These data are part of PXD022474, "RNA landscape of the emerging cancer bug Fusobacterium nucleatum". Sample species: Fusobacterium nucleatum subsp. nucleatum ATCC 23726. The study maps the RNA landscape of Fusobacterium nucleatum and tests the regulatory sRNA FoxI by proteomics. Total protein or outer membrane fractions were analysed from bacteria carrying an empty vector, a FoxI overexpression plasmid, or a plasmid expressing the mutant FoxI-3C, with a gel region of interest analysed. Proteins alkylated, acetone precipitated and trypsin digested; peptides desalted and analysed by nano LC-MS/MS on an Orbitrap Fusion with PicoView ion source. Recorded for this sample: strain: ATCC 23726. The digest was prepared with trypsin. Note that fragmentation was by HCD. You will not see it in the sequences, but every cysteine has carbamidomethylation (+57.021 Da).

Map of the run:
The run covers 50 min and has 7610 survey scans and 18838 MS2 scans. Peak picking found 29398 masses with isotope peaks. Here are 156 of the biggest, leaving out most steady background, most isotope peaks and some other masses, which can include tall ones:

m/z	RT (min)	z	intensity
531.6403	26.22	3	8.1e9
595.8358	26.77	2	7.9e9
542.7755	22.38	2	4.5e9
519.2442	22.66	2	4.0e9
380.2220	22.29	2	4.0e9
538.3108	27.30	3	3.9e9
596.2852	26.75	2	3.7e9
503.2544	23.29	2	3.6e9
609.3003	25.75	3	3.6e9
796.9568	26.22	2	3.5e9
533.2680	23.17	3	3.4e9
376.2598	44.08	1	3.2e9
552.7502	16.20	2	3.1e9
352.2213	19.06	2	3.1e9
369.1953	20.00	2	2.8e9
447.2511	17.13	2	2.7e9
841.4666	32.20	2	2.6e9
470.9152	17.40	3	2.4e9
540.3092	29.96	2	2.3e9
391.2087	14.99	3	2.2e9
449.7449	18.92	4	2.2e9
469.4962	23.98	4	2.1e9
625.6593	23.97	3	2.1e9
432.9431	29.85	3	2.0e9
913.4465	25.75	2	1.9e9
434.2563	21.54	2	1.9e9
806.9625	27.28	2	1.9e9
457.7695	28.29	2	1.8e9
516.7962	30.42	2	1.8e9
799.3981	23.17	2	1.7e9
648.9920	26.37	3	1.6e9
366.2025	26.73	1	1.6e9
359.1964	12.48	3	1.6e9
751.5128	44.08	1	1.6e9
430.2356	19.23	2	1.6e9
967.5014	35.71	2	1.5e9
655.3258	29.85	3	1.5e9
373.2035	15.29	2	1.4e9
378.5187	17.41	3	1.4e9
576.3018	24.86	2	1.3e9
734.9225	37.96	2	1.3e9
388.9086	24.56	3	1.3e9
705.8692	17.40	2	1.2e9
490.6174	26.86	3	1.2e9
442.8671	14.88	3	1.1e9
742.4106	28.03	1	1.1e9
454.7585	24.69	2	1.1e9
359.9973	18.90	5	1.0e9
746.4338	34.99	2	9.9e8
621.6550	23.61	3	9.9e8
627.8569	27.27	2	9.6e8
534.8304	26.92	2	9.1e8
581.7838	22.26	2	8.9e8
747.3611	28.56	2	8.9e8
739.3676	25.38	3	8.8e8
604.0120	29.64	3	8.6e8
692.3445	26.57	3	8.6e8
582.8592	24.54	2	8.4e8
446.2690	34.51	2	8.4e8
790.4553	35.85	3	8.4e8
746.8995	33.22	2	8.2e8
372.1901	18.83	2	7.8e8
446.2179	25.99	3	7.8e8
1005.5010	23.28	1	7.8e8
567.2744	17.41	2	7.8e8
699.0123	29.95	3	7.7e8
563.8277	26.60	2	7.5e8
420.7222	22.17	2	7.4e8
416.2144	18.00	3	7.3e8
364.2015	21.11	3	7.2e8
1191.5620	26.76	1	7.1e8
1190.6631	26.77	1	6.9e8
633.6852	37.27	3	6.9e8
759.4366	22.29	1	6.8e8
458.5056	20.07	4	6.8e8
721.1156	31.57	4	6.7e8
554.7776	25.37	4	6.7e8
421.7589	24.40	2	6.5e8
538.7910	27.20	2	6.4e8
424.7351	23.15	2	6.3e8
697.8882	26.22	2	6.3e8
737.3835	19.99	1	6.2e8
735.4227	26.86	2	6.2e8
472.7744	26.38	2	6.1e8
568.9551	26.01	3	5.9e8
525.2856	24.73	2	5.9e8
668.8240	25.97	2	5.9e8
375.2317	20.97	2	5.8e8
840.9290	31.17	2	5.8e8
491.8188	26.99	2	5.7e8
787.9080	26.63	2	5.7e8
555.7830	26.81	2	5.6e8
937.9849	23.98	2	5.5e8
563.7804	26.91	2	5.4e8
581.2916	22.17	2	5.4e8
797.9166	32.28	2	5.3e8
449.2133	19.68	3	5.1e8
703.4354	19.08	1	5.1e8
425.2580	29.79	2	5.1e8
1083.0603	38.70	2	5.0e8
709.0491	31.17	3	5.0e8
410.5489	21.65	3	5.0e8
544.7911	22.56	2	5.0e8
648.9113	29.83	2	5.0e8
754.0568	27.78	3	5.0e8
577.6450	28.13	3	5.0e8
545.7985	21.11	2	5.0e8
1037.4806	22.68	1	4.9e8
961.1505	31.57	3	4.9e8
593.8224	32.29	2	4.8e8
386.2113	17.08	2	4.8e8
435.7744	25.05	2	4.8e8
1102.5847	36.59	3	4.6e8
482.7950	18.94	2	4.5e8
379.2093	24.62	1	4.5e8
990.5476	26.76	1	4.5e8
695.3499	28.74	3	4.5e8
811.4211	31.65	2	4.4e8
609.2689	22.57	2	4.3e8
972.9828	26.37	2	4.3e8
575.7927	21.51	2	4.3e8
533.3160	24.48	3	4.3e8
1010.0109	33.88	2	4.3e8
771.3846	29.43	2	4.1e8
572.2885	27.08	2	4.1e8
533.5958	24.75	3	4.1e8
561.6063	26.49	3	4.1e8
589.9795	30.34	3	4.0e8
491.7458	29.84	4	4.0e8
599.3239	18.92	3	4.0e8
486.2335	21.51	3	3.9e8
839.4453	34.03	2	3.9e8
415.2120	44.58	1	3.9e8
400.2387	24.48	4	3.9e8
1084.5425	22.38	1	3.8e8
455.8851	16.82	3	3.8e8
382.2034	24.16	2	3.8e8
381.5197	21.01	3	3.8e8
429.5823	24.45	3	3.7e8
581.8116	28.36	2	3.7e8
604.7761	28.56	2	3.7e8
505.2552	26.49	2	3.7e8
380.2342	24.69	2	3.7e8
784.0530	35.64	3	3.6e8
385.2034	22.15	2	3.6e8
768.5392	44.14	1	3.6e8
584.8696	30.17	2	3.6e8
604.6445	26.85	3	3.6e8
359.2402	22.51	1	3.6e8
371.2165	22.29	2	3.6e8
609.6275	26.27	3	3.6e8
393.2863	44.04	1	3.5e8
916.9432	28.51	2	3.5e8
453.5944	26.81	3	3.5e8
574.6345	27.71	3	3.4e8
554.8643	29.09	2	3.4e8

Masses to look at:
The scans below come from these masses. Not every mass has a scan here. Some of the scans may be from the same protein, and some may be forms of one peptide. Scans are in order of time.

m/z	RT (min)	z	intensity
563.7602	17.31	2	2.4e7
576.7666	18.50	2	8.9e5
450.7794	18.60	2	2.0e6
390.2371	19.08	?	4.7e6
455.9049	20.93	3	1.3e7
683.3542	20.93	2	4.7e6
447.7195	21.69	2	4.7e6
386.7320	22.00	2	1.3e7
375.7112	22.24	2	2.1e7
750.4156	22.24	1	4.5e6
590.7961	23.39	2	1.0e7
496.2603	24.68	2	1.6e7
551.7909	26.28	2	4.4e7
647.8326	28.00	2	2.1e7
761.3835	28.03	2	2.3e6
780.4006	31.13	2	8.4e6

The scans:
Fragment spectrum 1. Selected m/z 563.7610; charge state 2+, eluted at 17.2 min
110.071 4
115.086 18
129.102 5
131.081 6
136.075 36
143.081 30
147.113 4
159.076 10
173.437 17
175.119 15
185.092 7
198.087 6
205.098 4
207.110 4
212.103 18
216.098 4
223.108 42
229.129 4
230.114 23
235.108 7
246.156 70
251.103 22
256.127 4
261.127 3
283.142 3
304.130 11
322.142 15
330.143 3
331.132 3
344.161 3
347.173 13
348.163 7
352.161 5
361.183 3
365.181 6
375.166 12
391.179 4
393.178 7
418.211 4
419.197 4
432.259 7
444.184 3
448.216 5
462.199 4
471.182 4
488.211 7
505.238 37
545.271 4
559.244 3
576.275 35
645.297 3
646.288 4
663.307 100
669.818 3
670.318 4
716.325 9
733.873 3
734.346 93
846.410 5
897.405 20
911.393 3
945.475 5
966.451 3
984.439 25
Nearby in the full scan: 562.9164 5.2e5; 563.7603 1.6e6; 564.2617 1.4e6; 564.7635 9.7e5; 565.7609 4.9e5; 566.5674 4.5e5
Candidate: AASYASAGSDAR (confidence 0.99)
From: UPF0597 protein FN1147 (FN1147, Q8REF9)
Fragment annotation: {"a2": 115.086, "int AS-CO": 131.081, "immonium Y": 136.075, "b2": 143.081, "int AS": 159.076, "y1": 175.119, "int SAG-H2O": 198.087, "b3-H2O": 212.103, "int SAG": 216.098, "int SY-CO": 223.108, "y2-NH3": 229.129, "b3": 230.114, "int YA": 235.108, "y2": 246.156, "int SY": 251.103, "int ASY-H2O": 304.130, "int ASY": 322.142, "y3-NH3": 344.161, "y3": 361.183, "a4": 365.181, "b4-H2O": 375.166, "b4": 393.178, "y4": 448.216, "y5-NH3": 488.211, "y5": 505.238, "y6-NH3": 559.244, "y6": 576.275, "y7-H2O": 645.297, "y7": 663.307, "y8": 734.346, "y9": 897.405, "y10": 984.439}

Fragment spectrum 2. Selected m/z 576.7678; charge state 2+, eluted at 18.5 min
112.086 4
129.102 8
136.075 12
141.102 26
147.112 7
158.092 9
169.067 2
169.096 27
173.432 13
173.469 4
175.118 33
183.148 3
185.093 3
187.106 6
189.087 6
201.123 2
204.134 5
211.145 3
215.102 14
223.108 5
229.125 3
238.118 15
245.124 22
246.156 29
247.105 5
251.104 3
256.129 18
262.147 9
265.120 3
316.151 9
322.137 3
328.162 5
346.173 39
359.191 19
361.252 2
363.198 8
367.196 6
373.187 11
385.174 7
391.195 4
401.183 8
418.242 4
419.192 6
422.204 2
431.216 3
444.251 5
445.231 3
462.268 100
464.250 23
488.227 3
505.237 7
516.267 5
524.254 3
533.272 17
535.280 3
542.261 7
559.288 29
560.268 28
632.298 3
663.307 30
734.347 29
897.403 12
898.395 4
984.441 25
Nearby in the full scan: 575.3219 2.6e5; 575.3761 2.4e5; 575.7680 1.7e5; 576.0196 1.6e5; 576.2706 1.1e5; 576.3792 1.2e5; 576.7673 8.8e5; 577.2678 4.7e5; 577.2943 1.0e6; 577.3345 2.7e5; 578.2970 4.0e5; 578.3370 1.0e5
Compared with scan 1, this peptide measures about 26.01 Da heavier. Shared peaks include scan 1's y1, y2, y5, y7, y8, y9 and y10. Moved by the same mass: scan 1's b2 to 169.096, b3 to 256.129, b4 to 419.192.
Candidate: [+26.0157]-AASYASAGSDAR (confidence 0.85); alternatively something else (confidence 0.15)
From: UPF0597 protein FN1147 (FN1147, Q8REF9)
Fragment annotation: {"immonium R-NH3": 112.086, "immonium Y": 136.075, "a2": 141.102, "y1-NH3": 158.092, "b2": 169.096, "y1": 175.118, "y2-NH3": 229.125, "b3-H2O": 238.118, "y2": 246.156, "b3": 256.129, "int ASY": 322.137, "a4": 391.195, "b4-H2O": 401.183, "b4": 419.192, "y5": 505.237, "y7": 663.307, "y8": 734.347, "y9": 897.403, "y10": 984.441}

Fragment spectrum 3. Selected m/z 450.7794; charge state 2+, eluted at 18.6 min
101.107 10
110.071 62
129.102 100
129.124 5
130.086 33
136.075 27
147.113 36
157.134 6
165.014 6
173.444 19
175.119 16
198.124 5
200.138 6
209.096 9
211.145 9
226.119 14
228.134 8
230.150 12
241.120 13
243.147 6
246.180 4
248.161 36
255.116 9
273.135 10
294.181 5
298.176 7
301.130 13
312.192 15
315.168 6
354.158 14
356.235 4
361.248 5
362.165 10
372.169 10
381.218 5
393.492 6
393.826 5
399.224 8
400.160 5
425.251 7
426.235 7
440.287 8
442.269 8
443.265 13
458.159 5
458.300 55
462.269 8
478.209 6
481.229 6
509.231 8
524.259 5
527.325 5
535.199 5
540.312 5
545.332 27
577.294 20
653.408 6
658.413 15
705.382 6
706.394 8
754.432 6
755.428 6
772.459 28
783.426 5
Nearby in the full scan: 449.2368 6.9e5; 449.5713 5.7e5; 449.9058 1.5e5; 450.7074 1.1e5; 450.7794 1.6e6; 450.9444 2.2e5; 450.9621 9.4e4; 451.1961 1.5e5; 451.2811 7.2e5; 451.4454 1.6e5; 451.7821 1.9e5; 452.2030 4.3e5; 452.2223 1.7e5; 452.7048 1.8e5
Candidate: KNISPLTK (confidence 0.99)
From: Glucose-1-phosphate adenylyltransferase, GlgD subunit (glgD, D5RDM0)
Fragment annotation: {"a1": 101.107, "y1-H2O": 129.102, "y1-NH3": 130.086, "y1": 147.113, "int PL": 211.145, "b2-NH3": 226.119, "int NI": 228.134, "y2-H2O": 230.150, "b2": 243.147, "y2": 248.161, "int PLT-H2O": 294.181, "int ISP": 298.176, "int PLT": 312.192, "int NIS": 315.168, "b3": 356.235, "y3": 361.248, "int SPLT": 399.224, "b4-H2O": 425.251, "b4-NH3": 426.235, "y4-H2O": 440.287, "p-NH3^2": 442.269, "b4": 443.265, "y4": 458.300, "y5-H2O": 527.325, "b5": 540.312, "y5": 545.332, "b6": 653.408, "y6": 658.413, "b7": 754.432, "y7-NH3": 755.428, "y7": 772.459}

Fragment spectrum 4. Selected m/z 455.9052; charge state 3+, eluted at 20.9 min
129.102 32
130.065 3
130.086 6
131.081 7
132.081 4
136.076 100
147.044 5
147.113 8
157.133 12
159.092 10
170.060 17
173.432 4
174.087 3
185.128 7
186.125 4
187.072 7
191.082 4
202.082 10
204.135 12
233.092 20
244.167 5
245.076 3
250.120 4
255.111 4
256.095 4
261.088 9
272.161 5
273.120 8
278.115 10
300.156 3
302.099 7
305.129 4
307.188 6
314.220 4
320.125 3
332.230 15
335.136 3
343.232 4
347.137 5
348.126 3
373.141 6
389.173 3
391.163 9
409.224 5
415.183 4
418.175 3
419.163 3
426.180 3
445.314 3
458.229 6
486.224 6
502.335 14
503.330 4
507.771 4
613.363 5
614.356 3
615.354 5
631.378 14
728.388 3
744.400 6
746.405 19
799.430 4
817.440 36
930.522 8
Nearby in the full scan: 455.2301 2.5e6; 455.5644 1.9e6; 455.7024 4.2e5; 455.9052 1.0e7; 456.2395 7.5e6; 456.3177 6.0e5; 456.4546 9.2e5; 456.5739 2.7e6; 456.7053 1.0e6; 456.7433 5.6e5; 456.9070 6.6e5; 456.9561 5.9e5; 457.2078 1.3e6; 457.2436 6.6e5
Candidate: YNSAIADEGLKGK (confidence 0.99)
From: UPF0597 protein FN1147 (FN1147, Q8REF9)
Fragment annotation: {"y1-H2O": 129.102, "y1-NH3": 130.086, "immonium Y": 136.076, "y1": 147.113, "int AI-CO": 157.133, "int NS-CO": 174.087, "int AI": 185.128, "y2-H2O": 186.125, "int AD": 187.072, "int NS": 202.082, "y2": 204.135, "int DE": 245.076, "a2": 250.120, "int NSA-H2O": 255.111, "b2-NH3": 261.088, "int SAI": 272.161, "int NSA": 273.120, "b2": 278.115, "int IAD": 300.156, "int DEG": 302.099, "y6-H2O^2": 307.188, "y3-H2O": 314.220, "y3": 332.230, "b3-H2O": 347.137, "y8^2": 409.224, "int DEGL": 415.183, "b4-H2O": 418.175, "y4": 445.314, "y5": 502.335, "y6-H2O": 613.363, "y6-NH3": 614.356, "y6": 631.378, "y7-H2O": 728.388, "y7": 746.405, "y8-H2O": 799.430, "y8": 817.440, "y9": 930.522}

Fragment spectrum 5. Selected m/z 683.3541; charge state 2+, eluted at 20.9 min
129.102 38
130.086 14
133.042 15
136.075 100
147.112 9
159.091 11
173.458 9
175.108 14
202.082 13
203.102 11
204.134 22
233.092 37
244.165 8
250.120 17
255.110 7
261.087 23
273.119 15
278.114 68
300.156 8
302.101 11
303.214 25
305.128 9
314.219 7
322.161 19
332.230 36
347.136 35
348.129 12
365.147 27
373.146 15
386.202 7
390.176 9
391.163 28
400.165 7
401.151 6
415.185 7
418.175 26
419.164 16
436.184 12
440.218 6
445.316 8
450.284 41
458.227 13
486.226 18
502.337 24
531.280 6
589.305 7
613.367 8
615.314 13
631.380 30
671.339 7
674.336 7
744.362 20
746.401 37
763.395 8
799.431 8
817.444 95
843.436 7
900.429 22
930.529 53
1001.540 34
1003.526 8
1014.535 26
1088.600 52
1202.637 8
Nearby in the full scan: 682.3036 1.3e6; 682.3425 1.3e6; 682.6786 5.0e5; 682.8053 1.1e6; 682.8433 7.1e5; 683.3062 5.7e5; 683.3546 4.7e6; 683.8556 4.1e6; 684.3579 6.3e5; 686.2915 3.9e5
Same neutral mass as scan 4, in a different charge state and at about the same time. Recurring here: that scan's y2, y3, y4, y5, y6, y7, y8 and y9.
Candidate: YNSAIADEGLKGK (confidence 0.99)
From: UPF0597 protein FN1147 (FN1147, Q8REF9)
Fragment annotation: {"y1-H2O": 129.102, "y1-NH3": 130.086, "immonium Y": 136.075, "y1": 147.112, "int NS": 202.082, "y2": 204.134, "a2": 250.120, "int NSA-H2O": 255.110, "b2-NH3": 261.087, "int NSA": 273.119, "b2": 278.114, "int IAD": 300.156, "int DEG": 302.101, "y3-H2O": 314.219, "y3": 332.230, "b3-H2O": 347.136, "b3": 365.147, "int NSAI": 386.202, "int DEGL": 415.185, "b4-H2O": 418.175, "b4": 436.184, "y4": 445.316, "y5": 502.337, "y6-H2O": 613.367, "y6": 631.380, "y7": 746.401, "y8-H2O": 799.431, "y8": 817.444, "y9": 930.529, "y11": 1088.600, "y12": 1202.637}

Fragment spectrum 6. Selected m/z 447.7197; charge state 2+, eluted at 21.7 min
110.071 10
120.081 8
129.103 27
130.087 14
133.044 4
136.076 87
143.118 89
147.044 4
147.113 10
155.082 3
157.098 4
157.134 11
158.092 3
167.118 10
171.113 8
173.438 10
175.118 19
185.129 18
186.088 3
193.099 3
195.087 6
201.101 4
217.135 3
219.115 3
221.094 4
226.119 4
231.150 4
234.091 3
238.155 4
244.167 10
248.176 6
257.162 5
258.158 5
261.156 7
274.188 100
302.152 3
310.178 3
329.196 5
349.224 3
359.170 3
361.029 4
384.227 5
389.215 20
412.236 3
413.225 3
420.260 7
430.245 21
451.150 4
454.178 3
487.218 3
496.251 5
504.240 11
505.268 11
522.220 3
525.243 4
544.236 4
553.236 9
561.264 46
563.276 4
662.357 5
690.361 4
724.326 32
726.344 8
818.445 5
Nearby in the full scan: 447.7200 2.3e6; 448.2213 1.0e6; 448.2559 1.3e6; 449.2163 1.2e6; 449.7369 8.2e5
Candidate: GIYGN[+0.9840]DVR (confidence 0.99)
From: UPF0597 protein FN1147 (FN1147, Q8REF9)
Fragment annotation: {"immonium Y": 136.076, "a2": 143.118, "y1-NH3": 158.092, "b2": 171.113, "y1": 175.118, "int YG-CO": 193.099, "int YG": 221.094, "y2-NH3": 257.162, "y2": 274.188, "y3": 389.215, "int YGN[+0.9840]D": 451.150, "y4-NH3": 487.218, "y4": 504.240, "y5-NH3": 544.236, "y5": 561.264, "y6": 724.326}

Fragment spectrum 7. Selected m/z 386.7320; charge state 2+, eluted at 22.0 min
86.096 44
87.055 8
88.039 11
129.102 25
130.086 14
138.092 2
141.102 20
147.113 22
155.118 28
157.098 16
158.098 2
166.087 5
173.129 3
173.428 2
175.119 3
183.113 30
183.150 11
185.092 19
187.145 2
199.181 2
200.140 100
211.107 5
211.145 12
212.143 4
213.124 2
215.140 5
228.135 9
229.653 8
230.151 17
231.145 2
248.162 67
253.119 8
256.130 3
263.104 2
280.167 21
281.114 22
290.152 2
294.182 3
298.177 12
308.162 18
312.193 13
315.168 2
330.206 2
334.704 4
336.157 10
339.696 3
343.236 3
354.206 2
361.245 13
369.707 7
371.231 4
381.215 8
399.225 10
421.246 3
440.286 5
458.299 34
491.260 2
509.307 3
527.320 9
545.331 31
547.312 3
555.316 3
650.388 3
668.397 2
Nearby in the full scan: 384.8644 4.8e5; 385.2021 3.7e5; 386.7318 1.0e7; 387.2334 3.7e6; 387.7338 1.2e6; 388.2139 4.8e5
Relative to scan 3, the neutral mass is about 128.09 Da lighter. Recurring here: scan 3's y1, y2, y3, y4 and y5. Moved by the same mass: scan 3's b3 to 228.135 (b2 here), b4 to 315.168 (b3 here).
Candidate: NISPLTK (confidence 0.99)
From: Glucose-1-phosphate adenylyltransferase, GlgD subunit (glgD, D5RDM0)
Fragment annotation: {"immonium L/I": 86.096, "a1": 87.055, "y1-H2O": 129.102, "y1-NH3": 130.086, "y1": 147.113, "int SP-CO": 157.098, "int PL-CO": 183.150, "int SP": 185.092, "int LT-CO": 187.145, "a2": 200.140, "b2-NH3": 211.107, "int PL": 211.145, "int LT": 215.140, "b2": 228.135, "y4^2": 229.653, "y2-H2O": 230.151, "y2": 248.162, "int ISP-H2O": 280.167, "int PLT-H2O": 294.182, "int ISP": 298.177, "int PLT": 312.193, "b3": 315.168, "y3-H2O": 343.236, "y3": 361.245, "int SPLT": 399.225, "y4-H2O": 440.286, "y4": 458.299, "y5-H2O": 527.320, "y5": 545.331}

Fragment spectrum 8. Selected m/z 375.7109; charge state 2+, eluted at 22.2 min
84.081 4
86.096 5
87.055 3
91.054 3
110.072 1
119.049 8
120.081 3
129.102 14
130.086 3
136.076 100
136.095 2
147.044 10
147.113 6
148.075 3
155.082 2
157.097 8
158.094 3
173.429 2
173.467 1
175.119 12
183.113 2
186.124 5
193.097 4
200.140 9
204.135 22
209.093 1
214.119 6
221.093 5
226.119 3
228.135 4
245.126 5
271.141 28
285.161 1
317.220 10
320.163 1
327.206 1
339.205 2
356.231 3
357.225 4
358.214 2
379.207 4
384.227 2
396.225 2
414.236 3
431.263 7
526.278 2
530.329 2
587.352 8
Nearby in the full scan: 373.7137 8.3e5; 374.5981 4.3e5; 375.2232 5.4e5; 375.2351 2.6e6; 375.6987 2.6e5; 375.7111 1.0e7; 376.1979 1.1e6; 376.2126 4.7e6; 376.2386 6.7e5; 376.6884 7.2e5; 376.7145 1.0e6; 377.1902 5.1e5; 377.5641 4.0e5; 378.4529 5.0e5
Candidate: YGVNIGK (confidence 0.99)
From: UPF0597 protein FN1147 (FN1147, Q8REF9)
Fragment annotation: {"immonium K-NH3": 84.081, "immonium L/I": 86.096, "immonium N": 87.055, "y1-H2O": 129.102, "y1-NH3": 130.086, "immonium Y": 136.076, "y1": 147.113, "int GV": 157.097, "y2-H2O": 186.124, "a2": 193.097, "int NI-CO": 200.140, "y2": 204.135, "int VN": 214.119, "b2": 221.093, "int NI": 228.135, "int GVN": 271.141, "y3": 317.220, "b3": 320.163, "int VNI": 327.206, "int GVNI": 384.227, "y4-NH3": 414.236, "y4": 431.263, "y5": 530.329, "y6": 587.352}

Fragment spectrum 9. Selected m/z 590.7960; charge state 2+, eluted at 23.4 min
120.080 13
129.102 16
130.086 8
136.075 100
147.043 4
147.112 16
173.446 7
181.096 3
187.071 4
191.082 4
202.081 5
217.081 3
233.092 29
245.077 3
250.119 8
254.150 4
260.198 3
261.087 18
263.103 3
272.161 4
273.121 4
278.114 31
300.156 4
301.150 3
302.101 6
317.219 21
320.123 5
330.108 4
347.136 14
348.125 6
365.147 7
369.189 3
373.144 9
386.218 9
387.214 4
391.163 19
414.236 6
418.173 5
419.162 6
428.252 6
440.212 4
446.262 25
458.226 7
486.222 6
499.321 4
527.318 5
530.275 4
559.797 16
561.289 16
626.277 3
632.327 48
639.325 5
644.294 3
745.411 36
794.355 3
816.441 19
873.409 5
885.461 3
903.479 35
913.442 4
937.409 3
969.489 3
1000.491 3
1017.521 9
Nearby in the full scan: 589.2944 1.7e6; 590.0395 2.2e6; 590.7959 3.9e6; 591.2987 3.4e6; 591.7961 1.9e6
Relative to scan 5, the neutral mass is about 185.12 Da lighter. The peaks in common include scan 5's b2, b3 and y1. Shifted by that mass: that scan's y4 to 260.198 (y2 here), y5 to 317.219 (y3 here), y6 to 446.262 (y4 here), y7 to 561.289 (y5 here), y8 to 632.327 (y6 here).
Candidate: YNSAIADEGLK (confidence 0.99)
From: UPF0597 protein FN1147 (FN1147, Q8REF9)
Fragment annotation: {"y1-H2O": 129.102, "y1-NH3": 130.086, "immonium Y": 136.075, "y1": 147.112, "int AD": 187.071, "int NS": 202.081, "int DE-CO": 217.081, "int DE": 245.077, "a2": 250.119, "int SAI-H2O": 254.150, "y2": 260.198, "b2-NH3": 261.087, "int SAI": 272.161, "int NSA": 273.121, "b2": 278.114, "int IAD": 300.156, "int DEG": 302.101, "y3": 317.219, "b3-H2O": 347.136, "b3": 365.147, "b4-H2O": 418.173, "y4-H2O": 428.252, "y4": 446.262, "y5": 561.289, "y6": 632.327, "y7": 745.411, "y8": 816.441, "y9-H2O": 885.461, "y9": 903.479, "y10-NH3": 1000.491, "y10": 1017.521}

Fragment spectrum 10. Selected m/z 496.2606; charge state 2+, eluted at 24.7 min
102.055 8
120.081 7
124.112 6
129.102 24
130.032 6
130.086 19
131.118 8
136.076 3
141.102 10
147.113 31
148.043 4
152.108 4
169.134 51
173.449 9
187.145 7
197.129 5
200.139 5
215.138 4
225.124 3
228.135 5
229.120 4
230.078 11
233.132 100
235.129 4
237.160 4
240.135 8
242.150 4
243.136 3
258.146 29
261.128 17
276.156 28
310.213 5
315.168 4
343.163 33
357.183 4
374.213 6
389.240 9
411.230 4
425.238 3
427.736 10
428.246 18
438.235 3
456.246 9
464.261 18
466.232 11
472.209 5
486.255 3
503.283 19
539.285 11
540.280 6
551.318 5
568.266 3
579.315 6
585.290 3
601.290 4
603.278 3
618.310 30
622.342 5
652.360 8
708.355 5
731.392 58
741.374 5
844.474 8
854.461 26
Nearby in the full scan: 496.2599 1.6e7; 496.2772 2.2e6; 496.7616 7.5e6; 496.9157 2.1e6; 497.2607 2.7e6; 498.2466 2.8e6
Candidate: M[+15.9949]ILDNIEK (confidence 0.99)
From: UPF0597 protein FN1147 (FN1147, Q8REF9)
Fragment annotation: {"immonium E": 102.055, "y1-H2O": 129.102, "y1-NH3": 130.086, "y1": 147.113, "b2-CH4SO": 197.129, "int NI-CO": 200.139, "int NI": 228.135, "int LD": 229.120, "int DN": 230.078, "a2": 233.132, "y4-H2O^2": 243.136, "y2-H2O": 258.146, "b2": 261.128, "y2": 276.156, "b3-CH4SO": 310.213, "int LDN": 343.163, "b3": 374.213, "y3": 389.240, "b4-CH4SO": 425.238, "int ILDN": 456.246, "p-CH4SO^2": 464.261, "y4-NH3": 486.255, "y4": 503.283, "b5-CH4SO": 539.285, "y5-NH3": 601.290, "b5": 603.278, "y5": 618.310, "y6": 731.392, "y7": 844.474}

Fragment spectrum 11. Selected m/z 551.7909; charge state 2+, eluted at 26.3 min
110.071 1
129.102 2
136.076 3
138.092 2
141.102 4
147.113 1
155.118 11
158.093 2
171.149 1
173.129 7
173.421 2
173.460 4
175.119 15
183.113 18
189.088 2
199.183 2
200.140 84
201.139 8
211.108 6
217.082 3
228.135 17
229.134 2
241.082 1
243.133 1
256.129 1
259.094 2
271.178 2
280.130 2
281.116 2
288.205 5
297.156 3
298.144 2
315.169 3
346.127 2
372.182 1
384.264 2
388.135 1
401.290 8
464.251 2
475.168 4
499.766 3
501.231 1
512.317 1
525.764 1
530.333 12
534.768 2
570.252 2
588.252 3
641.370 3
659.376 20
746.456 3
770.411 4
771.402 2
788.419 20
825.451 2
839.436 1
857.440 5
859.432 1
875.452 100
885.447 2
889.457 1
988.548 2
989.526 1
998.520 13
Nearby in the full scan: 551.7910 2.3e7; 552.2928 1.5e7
Candidate: NLSEEELIR (confidence 0.99)
From: UPF0597 protein FN1147 (FN1147, Q8REF9)
Fragment annotation: {"y1-NH3": 158.093, "y1": 175.119, "int SE-CO": 189.088, "a2": 200.140, "b2-NH3": 211.108, "int SE": 217.082, "b2": 228.135, "int EE-H2O": 241.082, "int EL": 243.133, "int EE": 259.094, "y2-NH3": 271.178, "y2": 288.205, "b3-H2O": 297.156, "b3-NH3": 298.144, "b3": 315.169, "int SEE": 346.127, "y3-NH3": 384.264, "int EEE": 388.135, "y3": 401.290, "int SEEE": 475.168, "y4-H2O": 512.317, "y4": 530.333, "y5-H2O": 641.370, "y5": 659.376, "y6-H2O": 770.411, "y6": 788.419, "y7-H2O": 857.440, "y7": 875.452}

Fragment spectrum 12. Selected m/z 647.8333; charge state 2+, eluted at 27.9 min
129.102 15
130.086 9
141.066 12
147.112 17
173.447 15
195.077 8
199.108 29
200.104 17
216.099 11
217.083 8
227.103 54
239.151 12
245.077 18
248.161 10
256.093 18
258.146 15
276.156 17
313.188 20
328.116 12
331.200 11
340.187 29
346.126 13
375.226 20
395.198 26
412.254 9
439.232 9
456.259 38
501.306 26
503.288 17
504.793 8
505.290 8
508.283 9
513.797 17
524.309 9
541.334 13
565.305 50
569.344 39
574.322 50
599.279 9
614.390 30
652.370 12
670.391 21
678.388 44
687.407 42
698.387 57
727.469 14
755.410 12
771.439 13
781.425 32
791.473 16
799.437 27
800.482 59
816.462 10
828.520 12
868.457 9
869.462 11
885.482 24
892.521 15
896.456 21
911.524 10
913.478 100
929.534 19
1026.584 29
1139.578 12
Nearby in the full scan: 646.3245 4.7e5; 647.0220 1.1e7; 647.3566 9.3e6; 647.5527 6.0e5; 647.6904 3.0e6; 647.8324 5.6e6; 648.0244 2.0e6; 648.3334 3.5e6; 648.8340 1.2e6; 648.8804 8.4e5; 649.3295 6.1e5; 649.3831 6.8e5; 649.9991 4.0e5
Candidate: GTDETILGIM[+15.9949]TK (confidence 0.99)
From: UPF0597 protein FN1147 (FN1147, Q8REF9)
Fragment annotation: {"y1-H2O": 129.102, "y1-NH3": 130.086, "b2-H2O": 141.066, "y1": 147.112, "y2": 248.161, "b3-H2O": 256.093, "y3-CH4SO": 331.200, "y3": 395.198, "y5-CH4SO": 501.306, "y4": 508.283, "y5": 565.305, "y6-CH4SO": 614.390, "y6": 678.388, "y7-CH4SO": 727.469, "y7": 791.473, "y8-CH4SO": 828.520, "y8": 892.521}
Another precursor seems to contribute: VRAELETNPELLAQVEK [z=3] - y2 276.156, y3 375.226, b4 456.259, y4 503.288, b5 569.344, y5 574.322, y6 687.407, b6 698.387, b7 799.437, b8 913.478, y8 929.534, y9 1026.584, b10 1139.578

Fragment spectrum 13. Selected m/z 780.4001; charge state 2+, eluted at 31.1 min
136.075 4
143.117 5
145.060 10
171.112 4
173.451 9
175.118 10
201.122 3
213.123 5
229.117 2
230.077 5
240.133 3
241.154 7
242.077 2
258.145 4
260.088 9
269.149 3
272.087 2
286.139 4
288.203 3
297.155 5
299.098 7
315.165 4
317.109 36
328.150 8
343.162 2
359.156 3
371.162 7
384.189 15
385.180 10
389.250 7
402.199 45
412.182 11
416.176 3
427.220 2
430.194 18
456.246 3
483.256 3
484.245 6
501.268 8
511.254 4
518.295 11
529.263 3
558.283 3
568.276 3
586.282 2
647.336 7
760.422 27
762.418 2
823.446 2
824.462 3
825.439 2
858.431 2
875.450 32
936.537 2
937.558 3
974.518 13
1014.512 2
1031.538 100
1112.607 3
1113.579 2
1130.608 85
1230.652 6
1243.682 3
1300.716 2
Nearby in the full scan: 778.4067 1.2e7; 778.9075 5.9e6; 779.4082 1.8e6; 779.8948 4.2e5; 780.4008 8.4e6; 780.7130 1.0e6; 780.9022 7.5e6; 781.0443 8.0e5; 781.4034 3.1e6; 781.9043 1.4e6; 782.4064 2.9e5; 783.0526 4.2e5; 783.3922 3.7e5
Candidate: SGDGIVGVDIEETIR (confidence 0.99)
From: UPF0597 protein FN1147 (FN1147, Q8REF9)
Fragment annotation: {"int GI-CO": 143.117, "b2": 145.060, "int GI": 171.112, "y1": 175.118, "int DI-CO": 201.122, "int DI": 229.117, "int GDG": 230.077, "b3-H2O": 242.077, "b3": 260.088, "int DGI": 286.139, "y2": 288.203, "b4-H2O": 299.098, "b4": 317.109, "int GDGI": 343.162, "y3": 389.250, "a5": 402.199, "b5-H2O": 412.182, "b5": 430.194, "y4-NH3": 501.268, "b6-H2O": 511.254, "y4": 518.295, "b6": 529.263, "b7-H2O": 568.276, "b7": 586.282, "y5": 647.336, "y6": 760.422, "y7-NH3": 858.431, "y7": 875.450, "y8": 974.518, "y9-NH3": 1014.512, "y9": 1031.538, "y10-H2O": 1112.607, "y10-NH3": 1113.579, "y10": 1130.608, "y11": 1243.682, "y12": 1300.716}

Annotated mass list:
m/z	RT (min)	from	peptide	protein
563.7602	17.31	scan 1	AASYASAGSDAR	FN1147
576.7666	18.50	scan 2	[+26.0157]-AASYASAGSDAR	FN1147
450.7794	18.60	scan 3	KNISPLTK	glgD
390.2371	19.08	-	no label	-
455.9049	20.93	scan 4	YNSAIADEGLKGK	FN1147
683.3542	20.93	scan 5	YNSAIADEGLKGK	FN1147
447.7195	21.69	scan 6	GIYGN[+0.9840]DVR	FN1147
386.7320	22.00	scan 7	NISPLTK	glgD
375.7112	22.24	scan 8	YGVNIGK	FN1147
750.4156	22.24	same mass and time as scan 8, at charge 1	YGVNIGK	FN1147
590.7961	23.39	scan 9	YNSAIADEGLK	FN1147
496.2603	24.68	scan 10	M[+15.9949]ILDNIEK	FN1147
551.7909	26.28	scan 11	NLSEEELIR	FN1147
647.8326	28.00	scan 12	GTDETILGIM[+15.9949]TK	FN1147
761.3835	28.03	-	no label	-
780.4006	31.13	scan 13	SGDGIVGVDIEETIR	FN1147

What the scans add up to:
- Scans 1, 2, 4, 5, 6, 8, 9, 10, 11, 12 and 13: 9 peptides of UPF0597 protein FN1147 (FN1147, Q8REF9). These scans cover residues 204-239, 242-253, 286-294, 390-404 and 416-427 of its 427 residues.
- Scans 3 and 7: 2 peptides of Glucose-1-phosphate adenylyltransferase, GlgD subunit (glgD, D5RDM0). These scans cover residues 16-23 of its 387 residues.